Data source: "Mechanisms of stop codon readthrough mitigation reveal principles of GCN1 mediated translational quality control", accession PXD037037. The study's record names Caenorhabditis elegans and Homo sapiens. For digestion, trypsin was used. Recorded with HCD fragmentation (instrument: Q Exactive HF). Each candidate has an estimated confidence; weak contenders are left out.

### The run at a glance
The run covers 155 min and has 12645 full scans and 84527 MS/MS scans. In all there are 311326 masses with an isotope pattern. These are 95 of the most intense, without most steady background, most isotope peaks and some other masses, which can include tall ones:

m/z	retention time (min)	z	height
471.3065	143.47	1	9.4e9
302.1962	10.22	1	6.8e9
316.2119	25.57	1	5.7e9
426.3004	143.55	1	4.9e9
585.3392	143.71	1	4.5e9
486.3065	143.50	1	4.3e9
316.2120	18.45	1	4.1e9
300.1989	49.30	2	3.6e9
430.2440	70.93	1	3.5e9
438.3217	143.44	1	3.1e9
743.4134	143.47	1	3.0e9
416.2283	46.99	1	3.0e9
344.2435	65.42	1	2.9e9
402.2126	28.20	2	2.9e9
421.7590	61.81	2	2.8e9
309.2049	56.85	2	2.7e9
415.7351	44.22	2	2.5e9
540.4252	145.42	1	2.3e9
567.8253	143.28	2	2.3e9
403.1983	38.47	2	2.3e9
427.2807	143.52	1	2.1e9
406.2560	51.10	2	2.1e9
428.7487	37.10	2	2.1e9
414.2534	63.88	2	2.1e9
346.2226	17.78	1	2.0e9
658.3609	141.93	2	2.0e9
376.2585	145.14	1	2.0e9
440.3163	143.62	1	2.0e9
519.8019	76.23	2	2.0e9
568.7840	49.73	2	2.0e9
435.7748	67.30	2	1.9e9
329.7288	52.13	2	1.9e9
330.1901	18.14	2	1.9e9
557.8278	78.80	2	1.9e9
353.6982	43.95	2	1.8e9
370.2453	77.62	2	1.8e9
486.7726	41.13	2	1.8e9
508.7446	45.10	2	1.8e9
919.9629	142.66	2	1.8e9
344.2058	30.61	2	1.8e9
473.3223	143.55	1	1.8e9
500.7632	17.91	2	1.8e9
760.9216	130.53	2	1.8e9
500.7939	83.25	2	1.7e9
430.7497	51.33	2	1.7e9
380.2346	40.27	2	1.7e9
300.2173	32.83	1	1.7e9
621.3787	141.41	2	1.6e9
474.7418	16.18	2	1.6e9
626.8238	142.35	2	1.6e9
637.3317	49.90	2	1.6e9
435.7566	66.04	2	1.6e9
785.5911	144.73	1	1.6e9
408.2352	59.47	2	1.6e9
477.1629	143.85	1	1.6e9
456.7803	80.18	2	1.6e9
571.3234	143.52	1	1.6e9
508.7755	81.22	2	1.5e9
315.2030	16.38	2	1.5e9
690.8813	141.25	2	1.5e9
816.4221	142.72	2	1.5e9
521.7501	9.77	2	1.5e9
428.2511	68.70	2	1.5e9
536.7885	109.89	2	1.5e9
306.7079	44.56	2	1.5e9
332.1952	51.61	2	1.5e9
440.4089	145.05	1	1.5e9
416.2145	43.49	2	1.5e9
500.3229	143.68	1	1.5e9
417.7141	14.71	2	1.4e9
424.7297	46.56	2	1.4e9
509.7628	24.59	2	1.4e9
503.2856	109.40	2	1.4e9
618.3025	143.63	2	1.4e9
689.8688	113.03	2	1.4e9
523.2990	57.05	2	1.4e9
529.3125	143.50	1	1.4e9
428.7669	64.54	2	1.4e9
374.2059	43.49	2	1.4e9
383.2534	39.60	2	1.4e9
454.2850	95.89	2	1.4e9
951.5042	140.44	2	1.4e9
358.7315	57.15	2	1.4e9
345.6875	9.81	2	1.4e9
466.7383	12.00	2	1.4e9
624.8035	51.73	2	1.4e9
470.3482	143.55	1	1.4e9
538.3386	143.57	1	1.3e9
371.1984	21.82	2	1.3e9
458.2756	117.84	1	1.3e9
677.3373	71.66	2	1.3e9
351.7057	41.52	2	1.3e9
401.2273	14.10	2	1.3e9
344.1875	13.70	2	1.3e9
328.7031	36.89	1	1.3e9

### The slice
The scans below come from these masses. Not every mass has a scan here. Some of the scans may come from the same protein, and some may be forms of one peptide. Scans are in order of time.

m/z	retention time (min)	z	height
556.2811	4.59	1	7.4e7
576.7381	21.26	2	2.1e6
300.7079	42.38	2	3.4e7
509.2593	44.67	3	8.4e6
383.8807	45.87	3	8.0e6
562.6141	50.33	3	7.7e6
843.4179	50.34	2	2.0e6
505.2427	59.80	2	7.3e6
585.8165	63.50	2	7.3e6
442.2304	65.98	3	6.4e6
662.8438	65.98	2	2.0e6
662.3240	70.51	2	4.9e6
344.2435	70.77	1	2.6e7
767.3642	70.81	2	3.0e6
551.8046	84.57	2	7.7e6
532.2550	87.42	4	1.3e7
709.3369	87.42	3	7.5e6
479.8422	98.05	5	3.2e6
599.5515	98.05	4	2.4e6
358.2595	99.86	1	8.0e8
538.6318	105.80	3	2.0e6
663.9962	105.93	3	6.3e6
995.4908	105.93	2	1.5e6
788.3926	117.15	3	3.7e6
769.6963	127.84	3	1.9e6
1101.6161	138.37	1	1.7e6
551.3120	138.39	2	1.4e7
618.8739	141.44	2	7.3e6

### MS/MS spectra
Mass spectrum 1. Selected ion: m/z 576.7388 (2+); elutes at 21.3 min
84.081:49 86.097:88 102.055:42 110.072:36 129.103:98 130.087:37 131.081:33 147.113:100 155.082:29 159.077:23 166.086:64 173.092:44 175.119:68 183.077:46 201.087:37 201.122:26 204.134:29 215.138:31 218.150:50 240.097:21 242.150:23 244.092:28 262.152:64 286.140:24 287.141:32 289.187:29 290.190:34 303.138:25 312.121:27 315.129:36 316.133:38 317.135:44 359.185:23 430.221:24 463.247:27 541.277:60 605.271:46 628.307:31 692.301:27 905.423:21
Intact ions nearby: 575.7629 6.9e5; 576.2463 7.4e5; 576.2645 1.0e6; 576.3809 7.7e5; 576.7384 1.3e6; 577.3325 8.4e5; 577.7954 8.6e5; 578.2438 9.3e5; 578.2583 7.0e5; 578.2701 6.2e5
Best hit: EAEMSPGEM[Oxidation]R
How sure: 90%
From: Large ribosomal subunit protein mL45 (mrpl-45, Q95Y71)
Assignments: 175.12 (y1); 605.27 (y5); 303.14 (y5²⁺); 692.30 (y6); 201.09 (b2); 628.31 (y6-CH4SO); 183.08 (b2-H2O); 312.12 (b3-H2O); 102.06 (a1); 173.09 (a2); 316.13 (int MSP)

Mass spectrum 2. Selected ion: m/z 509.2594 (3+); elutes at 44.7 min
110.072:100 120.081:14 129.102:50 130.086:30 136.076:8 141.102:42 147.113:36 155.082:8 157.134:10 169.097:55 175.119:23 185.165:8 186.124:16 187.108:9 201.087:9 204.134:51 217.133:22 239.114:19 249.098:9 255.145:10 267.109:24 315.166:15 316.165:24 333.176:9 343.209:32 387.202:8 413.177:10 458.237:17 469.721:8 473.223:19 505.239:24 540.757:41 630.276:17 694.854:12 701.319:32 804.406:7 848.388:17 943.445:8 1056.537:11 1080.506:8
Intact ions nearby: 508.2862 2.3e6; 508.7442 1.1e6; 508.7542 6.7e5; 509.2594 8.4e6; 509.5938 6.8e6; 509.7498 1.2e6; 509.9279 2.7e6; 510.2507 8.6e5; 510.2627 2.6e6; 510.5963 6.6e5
Best hit: HEGTERDLAALEGK
How sure: 99%
From: Spectrin alpha chain (spc-1, Q21408)
Assignments: 147.11 (y1); 204.13 (y2); 333.18 (y3); 694.85 (y13²⁺); 267.11 (b2); 413.18 (b7²⁺); 469.72 (b8²⁺); 505.24 (b9²⁺); 1080.51 (b10); 540.76 (b10²⁺); 129.10 (y1-H2O); 130.09 (y1-NH3); 186.12 (y2-H2O); 187.11 (y2-NH3); 315.17 (y3-H2O); 249.10 (b2-H2O); 239.11 (a2); 110.07 (imm. H)

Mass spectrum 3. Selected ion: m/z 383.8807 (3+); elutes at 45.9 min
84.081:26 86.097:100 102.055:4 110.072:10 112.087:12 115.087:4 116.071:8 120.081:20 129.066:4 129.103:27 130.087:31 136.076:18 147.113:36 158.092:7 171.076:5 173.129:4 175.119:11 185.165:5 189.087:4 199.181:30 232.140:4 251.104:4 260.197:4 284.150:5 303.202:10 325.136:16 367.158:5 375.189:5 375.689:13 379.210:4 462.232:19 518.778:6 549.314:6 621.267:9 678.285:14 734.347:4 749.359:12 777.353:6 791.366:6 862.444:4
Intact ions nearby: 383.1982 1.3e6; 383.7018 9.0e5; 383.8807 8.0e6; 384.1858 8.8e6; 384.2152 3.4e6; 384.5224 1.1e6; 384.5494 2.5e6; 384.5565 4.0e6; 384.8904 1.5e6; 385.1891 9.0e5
Best hit: LIADRYDGVK
How sure: 90%
From: Spectrin alpha chain (spc-1, Q21408)
Assignments: 147.11 (y1); 303.20 (y3); 462.23 (y8²⁺); 518.78 (y9²⁺); 129.10 (y1-H2O); 130.09 (y1-NH3); 199.18 (a2); 84.08 (imm. K-NH3); 86.10 (imm. L/I); 112.09 (imm. R-NH3); 136.08 (imm. Y)

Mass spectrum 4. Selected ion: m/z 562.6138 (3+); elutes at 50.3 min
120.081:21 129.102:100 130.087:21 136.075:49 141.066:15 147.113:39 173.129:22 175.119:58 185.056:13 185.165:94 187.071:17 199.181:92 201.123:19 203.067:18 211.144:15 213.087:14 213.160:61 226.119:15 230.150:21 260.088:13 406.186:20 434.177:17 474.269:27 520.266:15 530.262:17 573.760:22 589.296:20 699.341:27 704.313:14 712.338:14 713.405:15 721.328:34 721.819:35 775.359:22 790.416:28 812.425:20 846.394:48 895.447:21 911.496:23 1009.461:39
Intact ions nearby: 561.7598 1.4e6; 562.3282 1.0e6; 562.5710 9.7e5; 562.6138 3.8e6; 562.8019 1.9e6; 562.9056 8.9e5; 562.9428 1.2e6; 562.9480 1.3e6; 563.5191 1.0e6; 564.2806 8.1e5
Best hit: LIQGQHYAADDVAER
How sure: 99%
From: Spectrin alpha chain (spc-1, Q21408)
Assignments: 175.12 (y1); 474.27 (y4); 589.30 (y5); 704.31 (y6); 775.36 (y7); 846.39 (y8); 1009.46 (y9); 573.76 (y10²⁺); 721.33 (y13-H2O²⁺); 721.82 (y13-NH3²⁺); 199.18 (a2); 136.08 (imm. Y)

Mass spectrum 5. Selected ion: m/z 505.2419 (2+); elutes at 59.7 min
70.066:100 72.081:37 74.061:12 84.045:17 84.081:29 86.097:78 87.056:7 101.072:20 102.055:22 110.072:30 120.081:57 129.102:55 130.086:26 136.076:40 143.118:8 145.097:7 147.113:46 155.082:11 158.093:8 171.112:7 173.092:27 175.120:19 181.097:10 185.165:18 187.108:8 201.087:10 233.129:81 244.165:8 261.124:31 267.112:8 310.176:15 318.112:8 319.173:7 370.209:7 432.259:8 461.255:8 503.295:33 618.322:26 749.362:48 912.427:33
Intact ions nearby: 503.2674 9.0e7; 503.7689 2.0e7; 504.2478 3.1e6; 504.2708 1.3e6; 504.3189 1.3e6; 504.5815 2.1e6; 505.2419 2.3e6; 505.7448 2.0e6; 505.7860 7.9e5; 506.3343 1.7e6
Best hit: PYMDAISGR
How sure: 99%
From: Spectrin alpha chain (spc-1, Q21408)
Assignments: 175.12 (y1); 319.17 (y3); 432.26 (y4); 503.30 (y5); 618.32 (y6); 749.36 (y7); 912.43 (y8); 261.12 (b2); 158.09 (y1-NH3); 233.13 (a2); 318.11 (int MDA); 70.07 (imm. P); 86.10 (imm. L/I); 136.08 (imm. Y)

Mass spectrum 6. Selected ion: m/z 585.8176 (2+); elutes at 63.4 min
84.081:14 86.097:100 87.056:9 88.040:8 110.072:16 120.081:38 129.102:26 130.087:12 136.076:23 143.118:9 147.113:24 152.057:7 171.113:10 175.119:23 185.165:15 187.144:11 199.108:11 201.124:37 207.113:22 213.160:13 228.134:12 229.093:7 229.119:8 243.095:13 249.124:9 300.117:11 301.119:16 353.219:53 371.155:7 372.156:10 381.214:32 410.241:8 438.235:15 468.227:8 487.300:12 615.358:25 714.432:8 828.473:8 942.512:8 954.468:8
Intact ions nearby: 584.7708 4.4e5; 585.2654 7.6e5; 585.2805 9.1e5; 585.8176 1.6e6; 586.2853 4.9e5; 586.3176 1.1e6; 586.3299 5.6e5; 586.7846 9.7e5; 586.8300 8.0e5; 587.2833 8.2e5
Best hit: DLNNVQALQR
How sure: 99%
From: Spectrin alpha chain (spc-1, Q21408)
Assignments: 175.12 (y1); 487.30 (y4); 615.36 (y5); 714.43 (y6); 828.47 (y7); 942.51 (y8); 229.12 (b2); 88.04 (a1); 201.12 (a2); 86.10 (imm. L/I); 87.06 (imm. N)

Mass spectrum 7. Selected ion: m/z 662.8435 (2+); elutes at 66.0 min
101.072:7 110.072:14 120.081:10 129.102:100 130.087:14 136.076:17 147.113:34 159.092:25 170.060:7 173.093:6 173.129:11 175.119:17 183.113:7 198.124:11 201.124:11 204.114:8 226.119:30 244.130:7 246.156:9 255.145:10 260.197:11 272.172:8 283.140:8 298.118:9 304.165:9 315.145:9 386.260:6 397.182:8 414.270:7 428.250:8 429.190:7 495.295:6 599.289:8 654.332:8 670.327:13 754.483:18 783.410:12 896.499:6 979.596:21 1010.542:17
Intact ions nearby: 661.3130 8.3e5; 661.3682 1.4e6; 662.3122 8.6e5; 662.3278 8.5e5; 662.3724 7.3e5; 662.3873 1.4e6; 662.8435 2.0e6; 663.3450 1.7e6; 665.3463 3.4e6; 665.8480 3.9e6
Best hit: WQNLLAHSEAR
How sure: 99%
From: Spectrin alpha chain (spc-1, Q21408)
Assignments: 175.12 (y1); 246.16 (y2); 599.29 (y5); 670.33 (y6); 783.41 (y7); 896.50 (y8); 1010.54 (y9); 315.15 (b2); 429.19 (b3); 298.12 (b2-NH3); 654.33 (precursor-NH3²⁺); 101.07 (imm. Q); 110.07 (imm. H); 159.09 (imm. W)

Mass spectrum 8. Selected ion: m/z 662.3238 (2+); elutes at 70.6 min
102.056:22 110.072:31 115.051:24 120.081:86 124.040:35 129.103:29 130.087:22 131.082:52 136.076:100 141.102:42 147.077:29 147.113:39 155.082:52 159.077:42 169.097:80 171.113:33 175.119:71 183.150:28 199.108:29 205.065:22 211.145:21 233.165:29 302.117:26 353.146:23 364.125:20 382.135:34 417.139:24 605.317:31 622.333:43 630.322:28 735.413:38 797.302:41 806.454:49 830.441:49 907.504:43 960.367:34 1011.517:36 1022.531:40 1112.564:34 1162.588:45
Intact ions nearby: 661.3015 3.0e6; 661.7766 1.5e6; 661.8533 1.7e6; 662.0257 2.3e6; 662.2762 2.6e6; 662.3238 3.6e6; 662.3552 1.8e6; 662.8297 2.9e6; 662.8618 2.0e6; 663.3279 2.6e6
Best hit: PGM[Oxidation]DTALYNAVR
How sure: 85%
Close rivals: P[Oxidation]GMDTALYNAVR (prob. 15%)
Same sequence; the site is what is uncertain.
From: Probable N-acetylgalactosaminyltransferase 8 (gly-8, O45293)
Assignments for the first candidate: 175.12 (y1); 622.33 (y5); 735.41 (y6); 806.45 (y7); 907.50 (y8); 1022.53 (y9); 155.08 (b2); 302.12 (b3); 417.14 (b4); 1162.59 (y11-CH4SO); 353.15 (b4-CH4SO); 630.32 (precursor-CH4SO²⁺); 136.08 (imm. Y)

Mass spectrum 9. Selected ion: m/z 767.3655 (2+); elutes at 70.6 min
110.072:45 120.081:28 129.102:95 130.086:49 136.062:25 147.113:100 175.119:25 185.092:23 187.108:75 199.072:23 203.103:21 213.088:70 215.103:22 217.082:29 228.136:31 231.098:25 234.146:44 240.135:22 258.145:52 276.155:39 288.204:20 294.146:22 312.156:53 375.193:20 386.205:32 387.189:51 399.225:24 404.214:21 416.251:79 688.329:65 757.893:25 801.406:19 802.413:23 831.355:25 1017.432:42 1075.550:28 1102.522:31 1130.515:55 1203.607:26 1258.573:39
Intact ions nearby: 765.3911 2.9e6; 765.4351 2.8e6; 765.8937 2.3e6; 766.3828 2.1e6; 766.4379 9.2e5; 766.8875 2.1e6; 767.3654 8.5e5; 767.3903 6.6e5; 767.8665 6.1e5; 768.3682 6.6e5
Best hit: DVDETRDWIQEK
How sure: 99%
From: Spectrin alpha chain (spc-1, Q21408)
Assignments: 147.11 (y1); 276.16 (y2); 404.21 (y3); 1075.55 (y8); 215.10 (b2); 831.36 (b7); 1017.43 (b8); 1130.52 (b9); 1258.57 (b10); 129.10 (y1-H2O); 130.09 (y1-NH3); 258.15 (y2-H2O); 386.21 (y3-H2O); 387.19 (y3-NH3); 187.11 (a2); 1102.52 (a9); 203.10 (int ET-CO); 213.09 (int ET-H2O); 231.10 (int ET)

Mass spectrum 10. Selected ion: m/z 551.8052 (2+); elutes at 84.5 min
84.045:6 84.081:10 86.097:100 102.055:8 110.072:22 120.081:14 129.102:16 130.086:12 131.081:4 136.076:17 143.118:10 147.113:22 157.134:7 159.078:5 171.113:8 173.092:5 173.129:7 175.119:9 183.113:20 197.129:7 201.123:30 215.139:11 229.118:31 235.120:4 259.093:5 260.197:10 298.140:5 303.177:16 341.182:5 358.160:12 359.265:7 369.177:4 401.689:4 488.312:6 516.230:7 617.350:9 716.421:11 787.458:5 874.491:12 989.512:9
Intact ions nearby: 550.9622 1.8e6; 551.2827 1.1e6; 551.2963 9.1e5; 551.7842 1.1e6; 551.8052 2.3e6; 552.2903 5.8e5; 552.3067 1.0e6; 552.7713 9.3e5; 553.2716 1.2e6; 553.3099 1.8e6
Best hit: DLASVEN[Deamidated]LLK
How sure: 90%
From: Spectrin alpha chain (spc-1, Q21408)
Assignments: 147.11 (y1); 260.20 (y2); 488.31 (y4); 617.35 (y5); 716.42 (y6); 874.49 (y8); 229.12 (b2); 129.10 (y1-H2O); 130.09 (y1-NH3); 369.18 (b4-H2O); 201.12 (a2); 131.08 (int AS-CO); 159.08 (int AS); 358.16 (int EN[Deamidated]L); 84.05 (imm. E-H2O); 84.08 (imm. K-NH3); 86.10 (imm. L/I); 102.06 (imm. E)

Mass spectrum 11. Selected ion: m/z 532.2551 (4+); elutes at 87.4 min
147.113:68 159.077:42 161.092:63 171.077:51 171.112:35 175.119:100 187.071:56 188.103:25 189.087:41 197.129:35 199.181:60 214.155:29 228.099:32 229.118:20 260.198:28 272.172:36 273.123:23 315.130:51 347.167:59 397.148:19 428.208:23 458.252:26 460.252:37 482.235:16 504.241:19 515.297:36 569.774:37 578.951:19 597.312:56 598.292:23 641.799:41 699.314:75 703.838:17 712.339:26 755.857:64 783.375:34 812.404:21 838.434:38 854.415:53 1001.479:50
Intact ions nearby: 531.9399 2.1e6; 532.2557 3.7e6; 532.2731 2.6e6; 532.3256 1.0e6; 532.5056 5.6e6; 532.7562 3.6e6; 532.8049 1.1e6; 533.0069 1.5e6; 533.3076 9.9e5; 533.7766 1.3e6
Best hit: STGEQIIDSGHFAADHIGDR
How sure: 99%
From: Spectrin alpha chain (spc-1, Q21408)
Assignments: 175.12 (y1); 347.17 (y3); 460.25 (y4); 597.31 (y5); 712.34 (y6); 783.38 (y7); 854.42 (y8); 1001.48 (y9); 569.77 (y10²⁺); 598.29 (y11²⁺); 641.80 (y12²⁺); 428.21 (y12³⁺); 699.31 (y13²⁺); 755.86 (y14²⁺); 504.24 (y14³⁺); 812.40 (y15²⁺); 189.09 (b2); 273.12 (y2-NH3); 171.08 (b2-H2O); 228.10 (b3-H2O); 161.09 (a2); 159.08 (int TG); 171.11 (int IG); 187.07 (int GE); 229.12 (int ID); 315.13 (int GEQ); 397.15 (int DSGH)

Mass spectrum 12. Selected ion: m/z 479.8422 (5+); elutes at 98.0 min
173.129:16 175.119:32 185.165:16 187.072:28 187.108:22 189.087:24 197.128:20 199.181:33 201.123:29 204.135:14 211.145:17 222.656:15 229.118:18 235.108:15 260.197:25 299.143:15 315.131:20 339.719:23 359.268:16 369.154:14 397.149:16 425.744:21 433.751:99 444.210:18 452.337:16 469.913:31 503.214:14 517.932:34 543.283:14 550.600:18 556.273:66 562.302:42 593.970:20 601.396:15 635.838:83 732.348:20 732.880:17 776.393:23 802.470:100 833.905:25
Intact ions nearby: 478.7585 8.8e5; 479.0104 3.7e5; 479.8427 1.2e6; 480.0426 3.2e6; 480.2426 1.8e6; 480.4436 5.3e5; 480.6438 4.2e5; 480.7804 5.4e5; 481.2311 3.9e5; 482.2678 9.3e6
Against scan 11, this peptide measures about 269.18 Da heavier. Shared peaks include that scan's b2 and y1. Moved by the same mass, divided by the ion's charge: scan 11's y11²⁺ to 732.88 (y13²⁺ here), y12²⁺ to 776.39 (y14²⁺ here), y12³⁺ to 517.93 (y14³⁺ here), y13²⁺ to 833.91 (y15²⁺ here), y14³⁺ to 593.97 (y16³⁺ here).
Best hit: STGEQIIDSGHFAADHIGDRLR
How sure: 99%
From: Spectrin alpha chain (spc-1, Q21408)
Assignments: 175.12 (y1); 222.66 (y3²⁺); 433.75 (y7²⁺); 562.30 (y10²⁺); 635.84 (y11²⁺); 469.91 (y12³⁺); 732.88 (y13²⁺); 776.39 (y14²⁺); 517.93 (y14³⁺); 833.91 (y15²⁺); 556.27 (y15³⁺); 593.97 (y16³⁺); 189.09 (b2); 503.21 (b5); 187.07 (int GE); 201.12 (int ID-CO); 229.12 (int ID); 315.13 (int GEQ); 397.15 (int DSGH)

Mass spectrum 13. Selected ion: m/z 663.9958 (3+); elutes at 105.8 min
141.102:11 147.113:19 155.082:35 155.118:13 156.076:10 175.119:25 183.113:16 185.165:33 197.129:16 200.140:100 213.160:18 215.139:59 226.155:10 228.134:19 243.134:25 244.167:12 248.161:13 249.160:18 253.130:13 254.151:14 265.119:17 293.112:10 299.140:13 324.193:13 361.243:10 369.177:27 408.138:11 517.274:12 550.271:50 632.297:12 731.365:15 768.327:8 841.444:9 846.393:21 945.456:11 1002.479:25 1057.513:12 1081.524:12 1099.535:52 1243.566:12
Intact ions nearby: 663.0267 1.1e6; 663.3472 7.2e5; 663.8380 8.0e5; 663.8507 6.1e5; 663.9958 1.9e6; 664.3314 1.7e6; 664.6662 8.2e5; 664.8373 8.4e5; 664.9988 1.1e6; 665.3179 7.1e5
Best hit: EIVLYEDASEEDHVLTK
How sure: 90%
From: Probable N-acetylgalactosaminyltransferase 8 (gly-8, O45293)
Assignments: 147.11 (y1); 248.16 (y2); 361.24 (y3); 841.44 (y7); 1057.51 (y9); 1243.57 (y11); 243.13 (b2); 324.19 (b3-H2O); 1002.48 (b9-H2O); 215.14 (a2); 408.14 (int YED)

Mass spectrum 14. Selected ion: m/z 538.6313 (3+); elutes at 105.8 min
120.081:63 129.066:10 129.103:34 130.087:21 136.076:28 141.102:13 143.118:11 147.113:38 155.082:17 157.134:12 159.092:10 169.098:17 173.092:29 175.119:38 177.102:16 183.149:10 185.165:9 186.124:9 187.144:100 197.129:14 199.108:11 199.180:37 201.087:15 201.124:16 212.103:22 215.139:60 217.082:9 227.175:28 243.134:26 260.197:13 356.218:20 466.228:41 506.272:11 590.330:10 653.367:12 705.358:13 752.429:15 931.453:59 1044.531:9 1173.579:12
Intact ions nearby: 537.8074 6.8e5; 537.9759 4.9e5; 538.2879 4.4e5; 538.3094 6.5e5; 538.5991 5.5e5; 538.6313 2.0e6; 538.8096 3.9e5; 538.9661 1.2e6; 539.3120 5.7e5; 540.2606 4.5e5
Best hit: TLLIELPEDSAREK
How sure: 99%
From: Large ribosomal subunit protein mL45 (mrpl-45, Q95Y71)
Assignments: 147.11 (y1); 590.33 (y5); 705.36 (y6); 931.45 (y8); 466.23 (y8²⁺); 1044.53 (y9); 1173.58 (y10); 215.14 (b2); 129.10 (y1-H2O); 130.09 (y1-NH3); 197.13 (b2-H2O); 187.14 (a2); 199.18 (int LL-CO); 227.18 (int LL); 243.13 (int IE); 356.22 (int LIE)

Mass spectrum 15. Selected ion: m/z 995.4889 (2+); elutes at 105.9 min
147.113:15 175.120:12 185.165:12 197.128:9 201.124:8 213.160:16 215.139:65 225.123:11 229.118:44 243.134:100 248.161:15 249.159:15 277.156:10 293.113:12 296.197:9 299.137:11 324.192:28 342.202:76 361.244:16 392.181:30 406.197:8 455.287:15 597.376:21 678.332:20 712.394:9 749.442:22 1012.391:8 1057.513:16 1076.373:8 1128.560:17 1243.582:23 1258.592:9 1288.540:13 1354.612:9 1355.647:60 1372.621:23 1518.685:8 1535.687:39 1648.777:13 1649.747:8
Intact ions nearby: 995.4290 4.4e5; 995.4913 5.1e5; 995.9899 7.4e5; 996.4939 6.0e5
The same neutral mass as scan 13, in a different charge state and at about the same time. Shared peaks include that scan's b2, y1, y2, y3, y9 and y11.
Best hit: EIVLYEDASEEDHVLTK
How sure: 99%
From: Probable N-acetylgalactosaminyltransferase 8 (gly-8, O45293)
Assignments: 147.11 (y1); 248.16 (y2); 361.24 (y3); 597.38 (y5); 712.39 (y6); 1057.51 (y9); 1128.56 (y10); 1243.58 (y11); 1372.62 (y12); 1535.69 (y13); 1648.78 (y14); 243.13 (b2); 342.20 (b3); 455.29 (b4); 1354.61 (y12-H2O); 225.12 (b2-H2O); 324.19 (b3-H2O); 215.14 (a2); 185.17 (int IV-CO); 213.16 (int IV); 249.16 (int LY-CO); 277.16 (int LY); 293.11 (int YE); 406.20 (int LYE)

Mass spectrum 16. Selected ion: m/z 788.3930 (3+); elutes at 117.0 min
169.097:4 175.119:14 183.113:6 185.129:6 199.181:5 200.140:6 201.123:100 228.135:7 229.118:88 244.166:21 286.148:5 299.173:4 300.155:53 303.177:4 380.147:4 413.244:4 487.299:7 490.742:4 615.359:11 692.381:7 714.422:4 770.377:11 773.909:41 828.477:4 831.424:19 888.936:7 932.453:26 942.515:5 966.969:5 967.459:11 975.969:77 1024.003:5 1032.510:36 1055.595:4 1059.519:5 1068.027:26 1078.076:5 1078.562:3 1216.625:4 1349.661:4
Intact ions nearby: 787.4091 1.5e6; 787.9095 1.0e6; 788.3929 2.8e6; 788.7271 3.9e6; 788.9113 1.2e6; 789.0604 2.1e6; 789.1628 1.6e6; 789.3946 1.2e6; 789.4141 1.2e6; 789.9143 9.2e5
Relative to scan 6, the neutral mass is about 1192.54 Da heavier. Recurring here: that scan's b2, y1, y4, y5, y6, y7 and y8.
Best hit: DLALSSDDYGRDLNNVQALQR
How sure: 99%
From: Spectrin alpha chain (spc-1, Q21408)
Assignments: 175.12 (y1); 303.18 (y2); 487.30 (y4); 615.36 (y5); 714.42 (y6); 828.48 (y7); 942.52 (y8); 1055.60 (y9); 692.38 (y12²⁺); 773.91 (y13²⁺); 831.42 (y14²⁺); 888.94 (y15²⁺); 932.45 (y16²⁺); 975.97 (y17²⁺); 1032.51 (y18²⁺); 1068.03 (y19²⁺); 229.12 (b2); 300.16 (b3); 413.24 (b4); 286.15 (y2-NH3); 966.97 (y17-H2O²⁺); 967.46 (y17-NH3²⁺); 1024.00 (y18-NH3²⁺); 1059.52 (y19-NH3²⁺); 201.12 (a2); 185.13 (int LA); 200.14 (int LN-CO); 228.14 (int LN); 299.17 (int VQA)

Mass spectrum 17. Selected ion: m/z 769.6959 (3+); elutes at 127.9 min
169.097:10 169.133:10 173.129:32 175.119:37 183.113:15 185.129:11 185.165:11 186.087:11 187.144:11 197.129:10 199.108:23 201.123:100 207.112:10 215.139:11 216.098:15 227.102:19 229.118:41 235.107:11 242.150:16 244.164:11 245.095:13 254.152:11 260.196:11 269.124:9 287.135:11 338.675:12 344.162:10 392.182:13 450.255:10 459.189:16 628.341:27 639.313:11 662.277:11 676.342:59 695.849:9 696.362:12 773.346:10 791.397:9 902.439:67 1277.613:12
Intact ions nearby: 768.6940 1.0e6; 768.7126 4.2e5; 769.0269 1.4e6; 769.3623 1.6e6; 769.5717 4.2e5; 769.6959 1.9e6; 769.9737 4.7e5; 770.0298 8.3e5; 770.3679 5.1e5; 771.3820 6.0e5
Best hit: ALGYDLPM[Oxidation]VDEGQPEPEFQR
How sure: 90%
From: Spectrin alpha chain (spc-1, Q21408)
Assignments: 175.12 (y1); 676.34 (y5); 338.68 (y5²⁺); 902.44 (y7); 185.13 (b2); 242.15 (b3); 344.16 (int PM[Oxidation]V); 392.18 (int YDL); 459.19 (int PM[Oxidation]VD)

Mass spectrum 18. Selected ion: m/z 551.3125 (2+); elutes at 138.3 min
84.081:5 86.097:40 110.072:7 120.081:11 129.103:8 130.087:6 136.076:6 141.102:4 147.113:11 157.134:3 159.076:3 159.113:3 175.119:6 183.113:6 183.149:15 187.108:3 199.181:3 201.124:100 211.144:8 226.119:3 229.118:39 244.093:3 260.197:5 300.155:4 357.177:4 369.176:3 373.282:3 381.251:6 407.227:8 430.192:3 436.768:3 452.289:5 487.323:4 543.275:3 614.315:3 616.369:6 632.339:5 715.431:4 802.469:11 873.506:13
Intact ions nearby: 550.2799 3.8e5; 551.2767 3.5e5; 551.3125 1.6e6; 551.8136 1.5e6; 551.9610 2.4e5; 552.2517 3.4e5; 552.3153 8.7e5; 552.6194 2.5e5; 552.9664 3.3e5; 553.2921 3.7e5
Compared with scan 10, the neutral mass is about 0.99 Da lighter. The peaks in common include scan 10's b2, y1 and y2. Shifted by that mass: scan 10's y4 to 487.32, y5 to 616.37, y6 to 715.43, y8 to 873.51.
Best hit: DLASVENLLK
How sure: 99%
From: Spectrin alpha chain (spc-1, Q21408)
Assignments: 147.11 (y1); 260.20 (y2); 373.28 (y3); 487.32 (y4); 616.37 (y5); 715.43 (y6); 802.47 (y7); 873.51 (y8); 229.12 (b2); 300.16 (b3); 129.10 (y1-H2O); 130.09 (y1-NH3); 369.18 (b4-H2O); 201.12 (a2); 159.08 (int AS); 159.11 (int SV-CO); 187.11 (int SV); 244.09 (int EN); 357.18 (int ENL); 430.19 (int SVEN); 84.08 (imm. K-NH3); 86.10 (imm. L/I)

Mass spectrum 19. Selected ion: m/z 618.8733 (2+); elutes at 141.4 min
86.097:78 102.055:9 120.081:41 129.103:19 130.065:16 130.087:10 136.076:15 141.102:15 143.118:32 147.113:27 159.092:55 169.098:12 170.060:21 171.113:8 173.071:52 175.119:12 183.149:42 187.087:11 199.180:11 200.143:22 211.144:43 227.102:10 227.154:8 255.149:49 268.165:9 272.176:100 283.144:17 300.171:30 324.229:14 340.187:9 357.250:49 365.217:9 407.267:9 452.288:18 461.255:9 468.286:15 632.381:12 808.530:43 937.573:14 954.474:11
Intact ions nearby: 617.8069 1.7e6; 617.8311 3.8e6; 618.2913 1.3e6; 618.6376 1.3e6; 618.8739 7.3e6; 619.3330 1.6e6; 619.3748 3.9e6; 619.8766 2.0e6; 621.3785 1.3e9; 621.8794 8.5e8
Best hit: WLEPLLQPIK
How sure: 90%
From: Probable N-acetylgalactosaminyltransferase 8 (gly-8, O45293)
Assignments: 147.11 (y1); 357.25 (y3); 808.53 (y7); 937.57 (y8); 300.17 (b2); 129.10 (y1-H2O); 130.09 (y1-NH3); 468.29 (y4-NH3); 272.18 (a2); 183.15 (int PL-CO); 211.14 (int PL); 227.10 (int EP); 324.23 (int PLL); 340.19 (int LEP); 452.29 (int PLLQ); 86.10 (imm. L/I); 102.06 (imm. E); 159.09 (imm. W)

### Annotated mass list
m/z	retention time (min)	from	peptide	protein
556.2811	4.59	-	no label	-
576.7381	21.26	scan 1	EAEMSPGEM[Oxidation]R	mrpl-45
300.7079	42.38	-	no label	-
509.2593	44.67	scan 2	HEGTERDLAALEGK	spc-1
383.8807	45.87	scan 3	LIADRYDGVK	spc-1
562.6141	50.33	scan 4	LIQGQHYAADDVAER	spc-1
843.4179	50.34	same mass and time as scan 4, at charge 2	LIQGQHYAADDVAER	spc-1
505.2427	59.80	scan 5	PYMDAISGR	spc-1
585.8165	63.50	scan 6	DLNNVQALQR	spc-1
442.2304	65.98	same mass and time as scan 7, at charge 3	WQNLLAHSEAR	spc-1
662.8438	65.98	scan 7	WQNLLAHSEAR	spc-1
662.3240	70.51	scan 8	PGM[Oxidation]DTALYNAVR (site uncertain)	gly-8
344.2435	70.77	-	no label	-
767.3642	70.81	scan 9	DVDETRDWIQEK	spc-1
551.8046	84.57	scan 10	DLASVEN[Deamidated]LLK	spc-1
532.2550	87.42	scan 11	STGEQIIDSGHFAADHIGDR	spc-1
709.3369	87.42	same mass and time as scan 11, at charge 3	STGEQIIDSGHFAADHIGDR	spc-1
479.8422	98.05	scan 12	STGEQIIDSGHFAADHIGDRLR	spc-1
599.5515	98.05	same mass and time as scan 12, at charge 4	STGEQIIDSGHFAADHIGDRLR	spc-1
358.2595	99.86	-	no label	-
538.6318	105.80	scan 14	TLLIELPEDSAREK	mrpl-45
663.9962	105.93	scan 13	EIVLYEDASEEDHVLTK	gly-8
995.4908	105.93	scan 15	EIVLYEDASEEDHVLTK	gly-8
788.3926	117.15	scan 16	DLALSSDDYGRDLNNVQALQR	spc-1
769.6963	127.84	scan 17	ALGYDLPM[Oxidation]VDEGQPEPEFQR	spc-1
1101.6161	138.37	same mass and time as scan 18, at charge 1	DLASVENLLK	spc-1
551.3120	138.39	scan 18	DLASVENLLK	spc-1
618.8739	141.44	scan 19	WLEPLLQPIK	gly-8

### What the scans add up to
- Scans 1 and 14: 2 peptides of Large ribosomal subunit protein mL45 (mrpl-45, Q95Y71). These scans cover residues 66-89 of its 357 residues.
- Scans 2, 3, 4, 5, 6, 7, 9, 10, 11, 12, 16, 17 and 18: 12 peptides of Spectrin alpha chain (spc-1, Q21408). These scans cover residues 292-312, 314-327, 550-564, 650-671, 1205-1216, 1651-1660, 1703-1712, 2030-2040, 2313-2332 and 2406-2414 of its 2432 residues.
- Scans 8, 13, 15 and 19: 3 peptides of Probable N-acetylgalactosaminyltransferase 8 (gly-8, O45293). These scans cover residues 141-157, 212-221 and 348-359 of its 421 residues.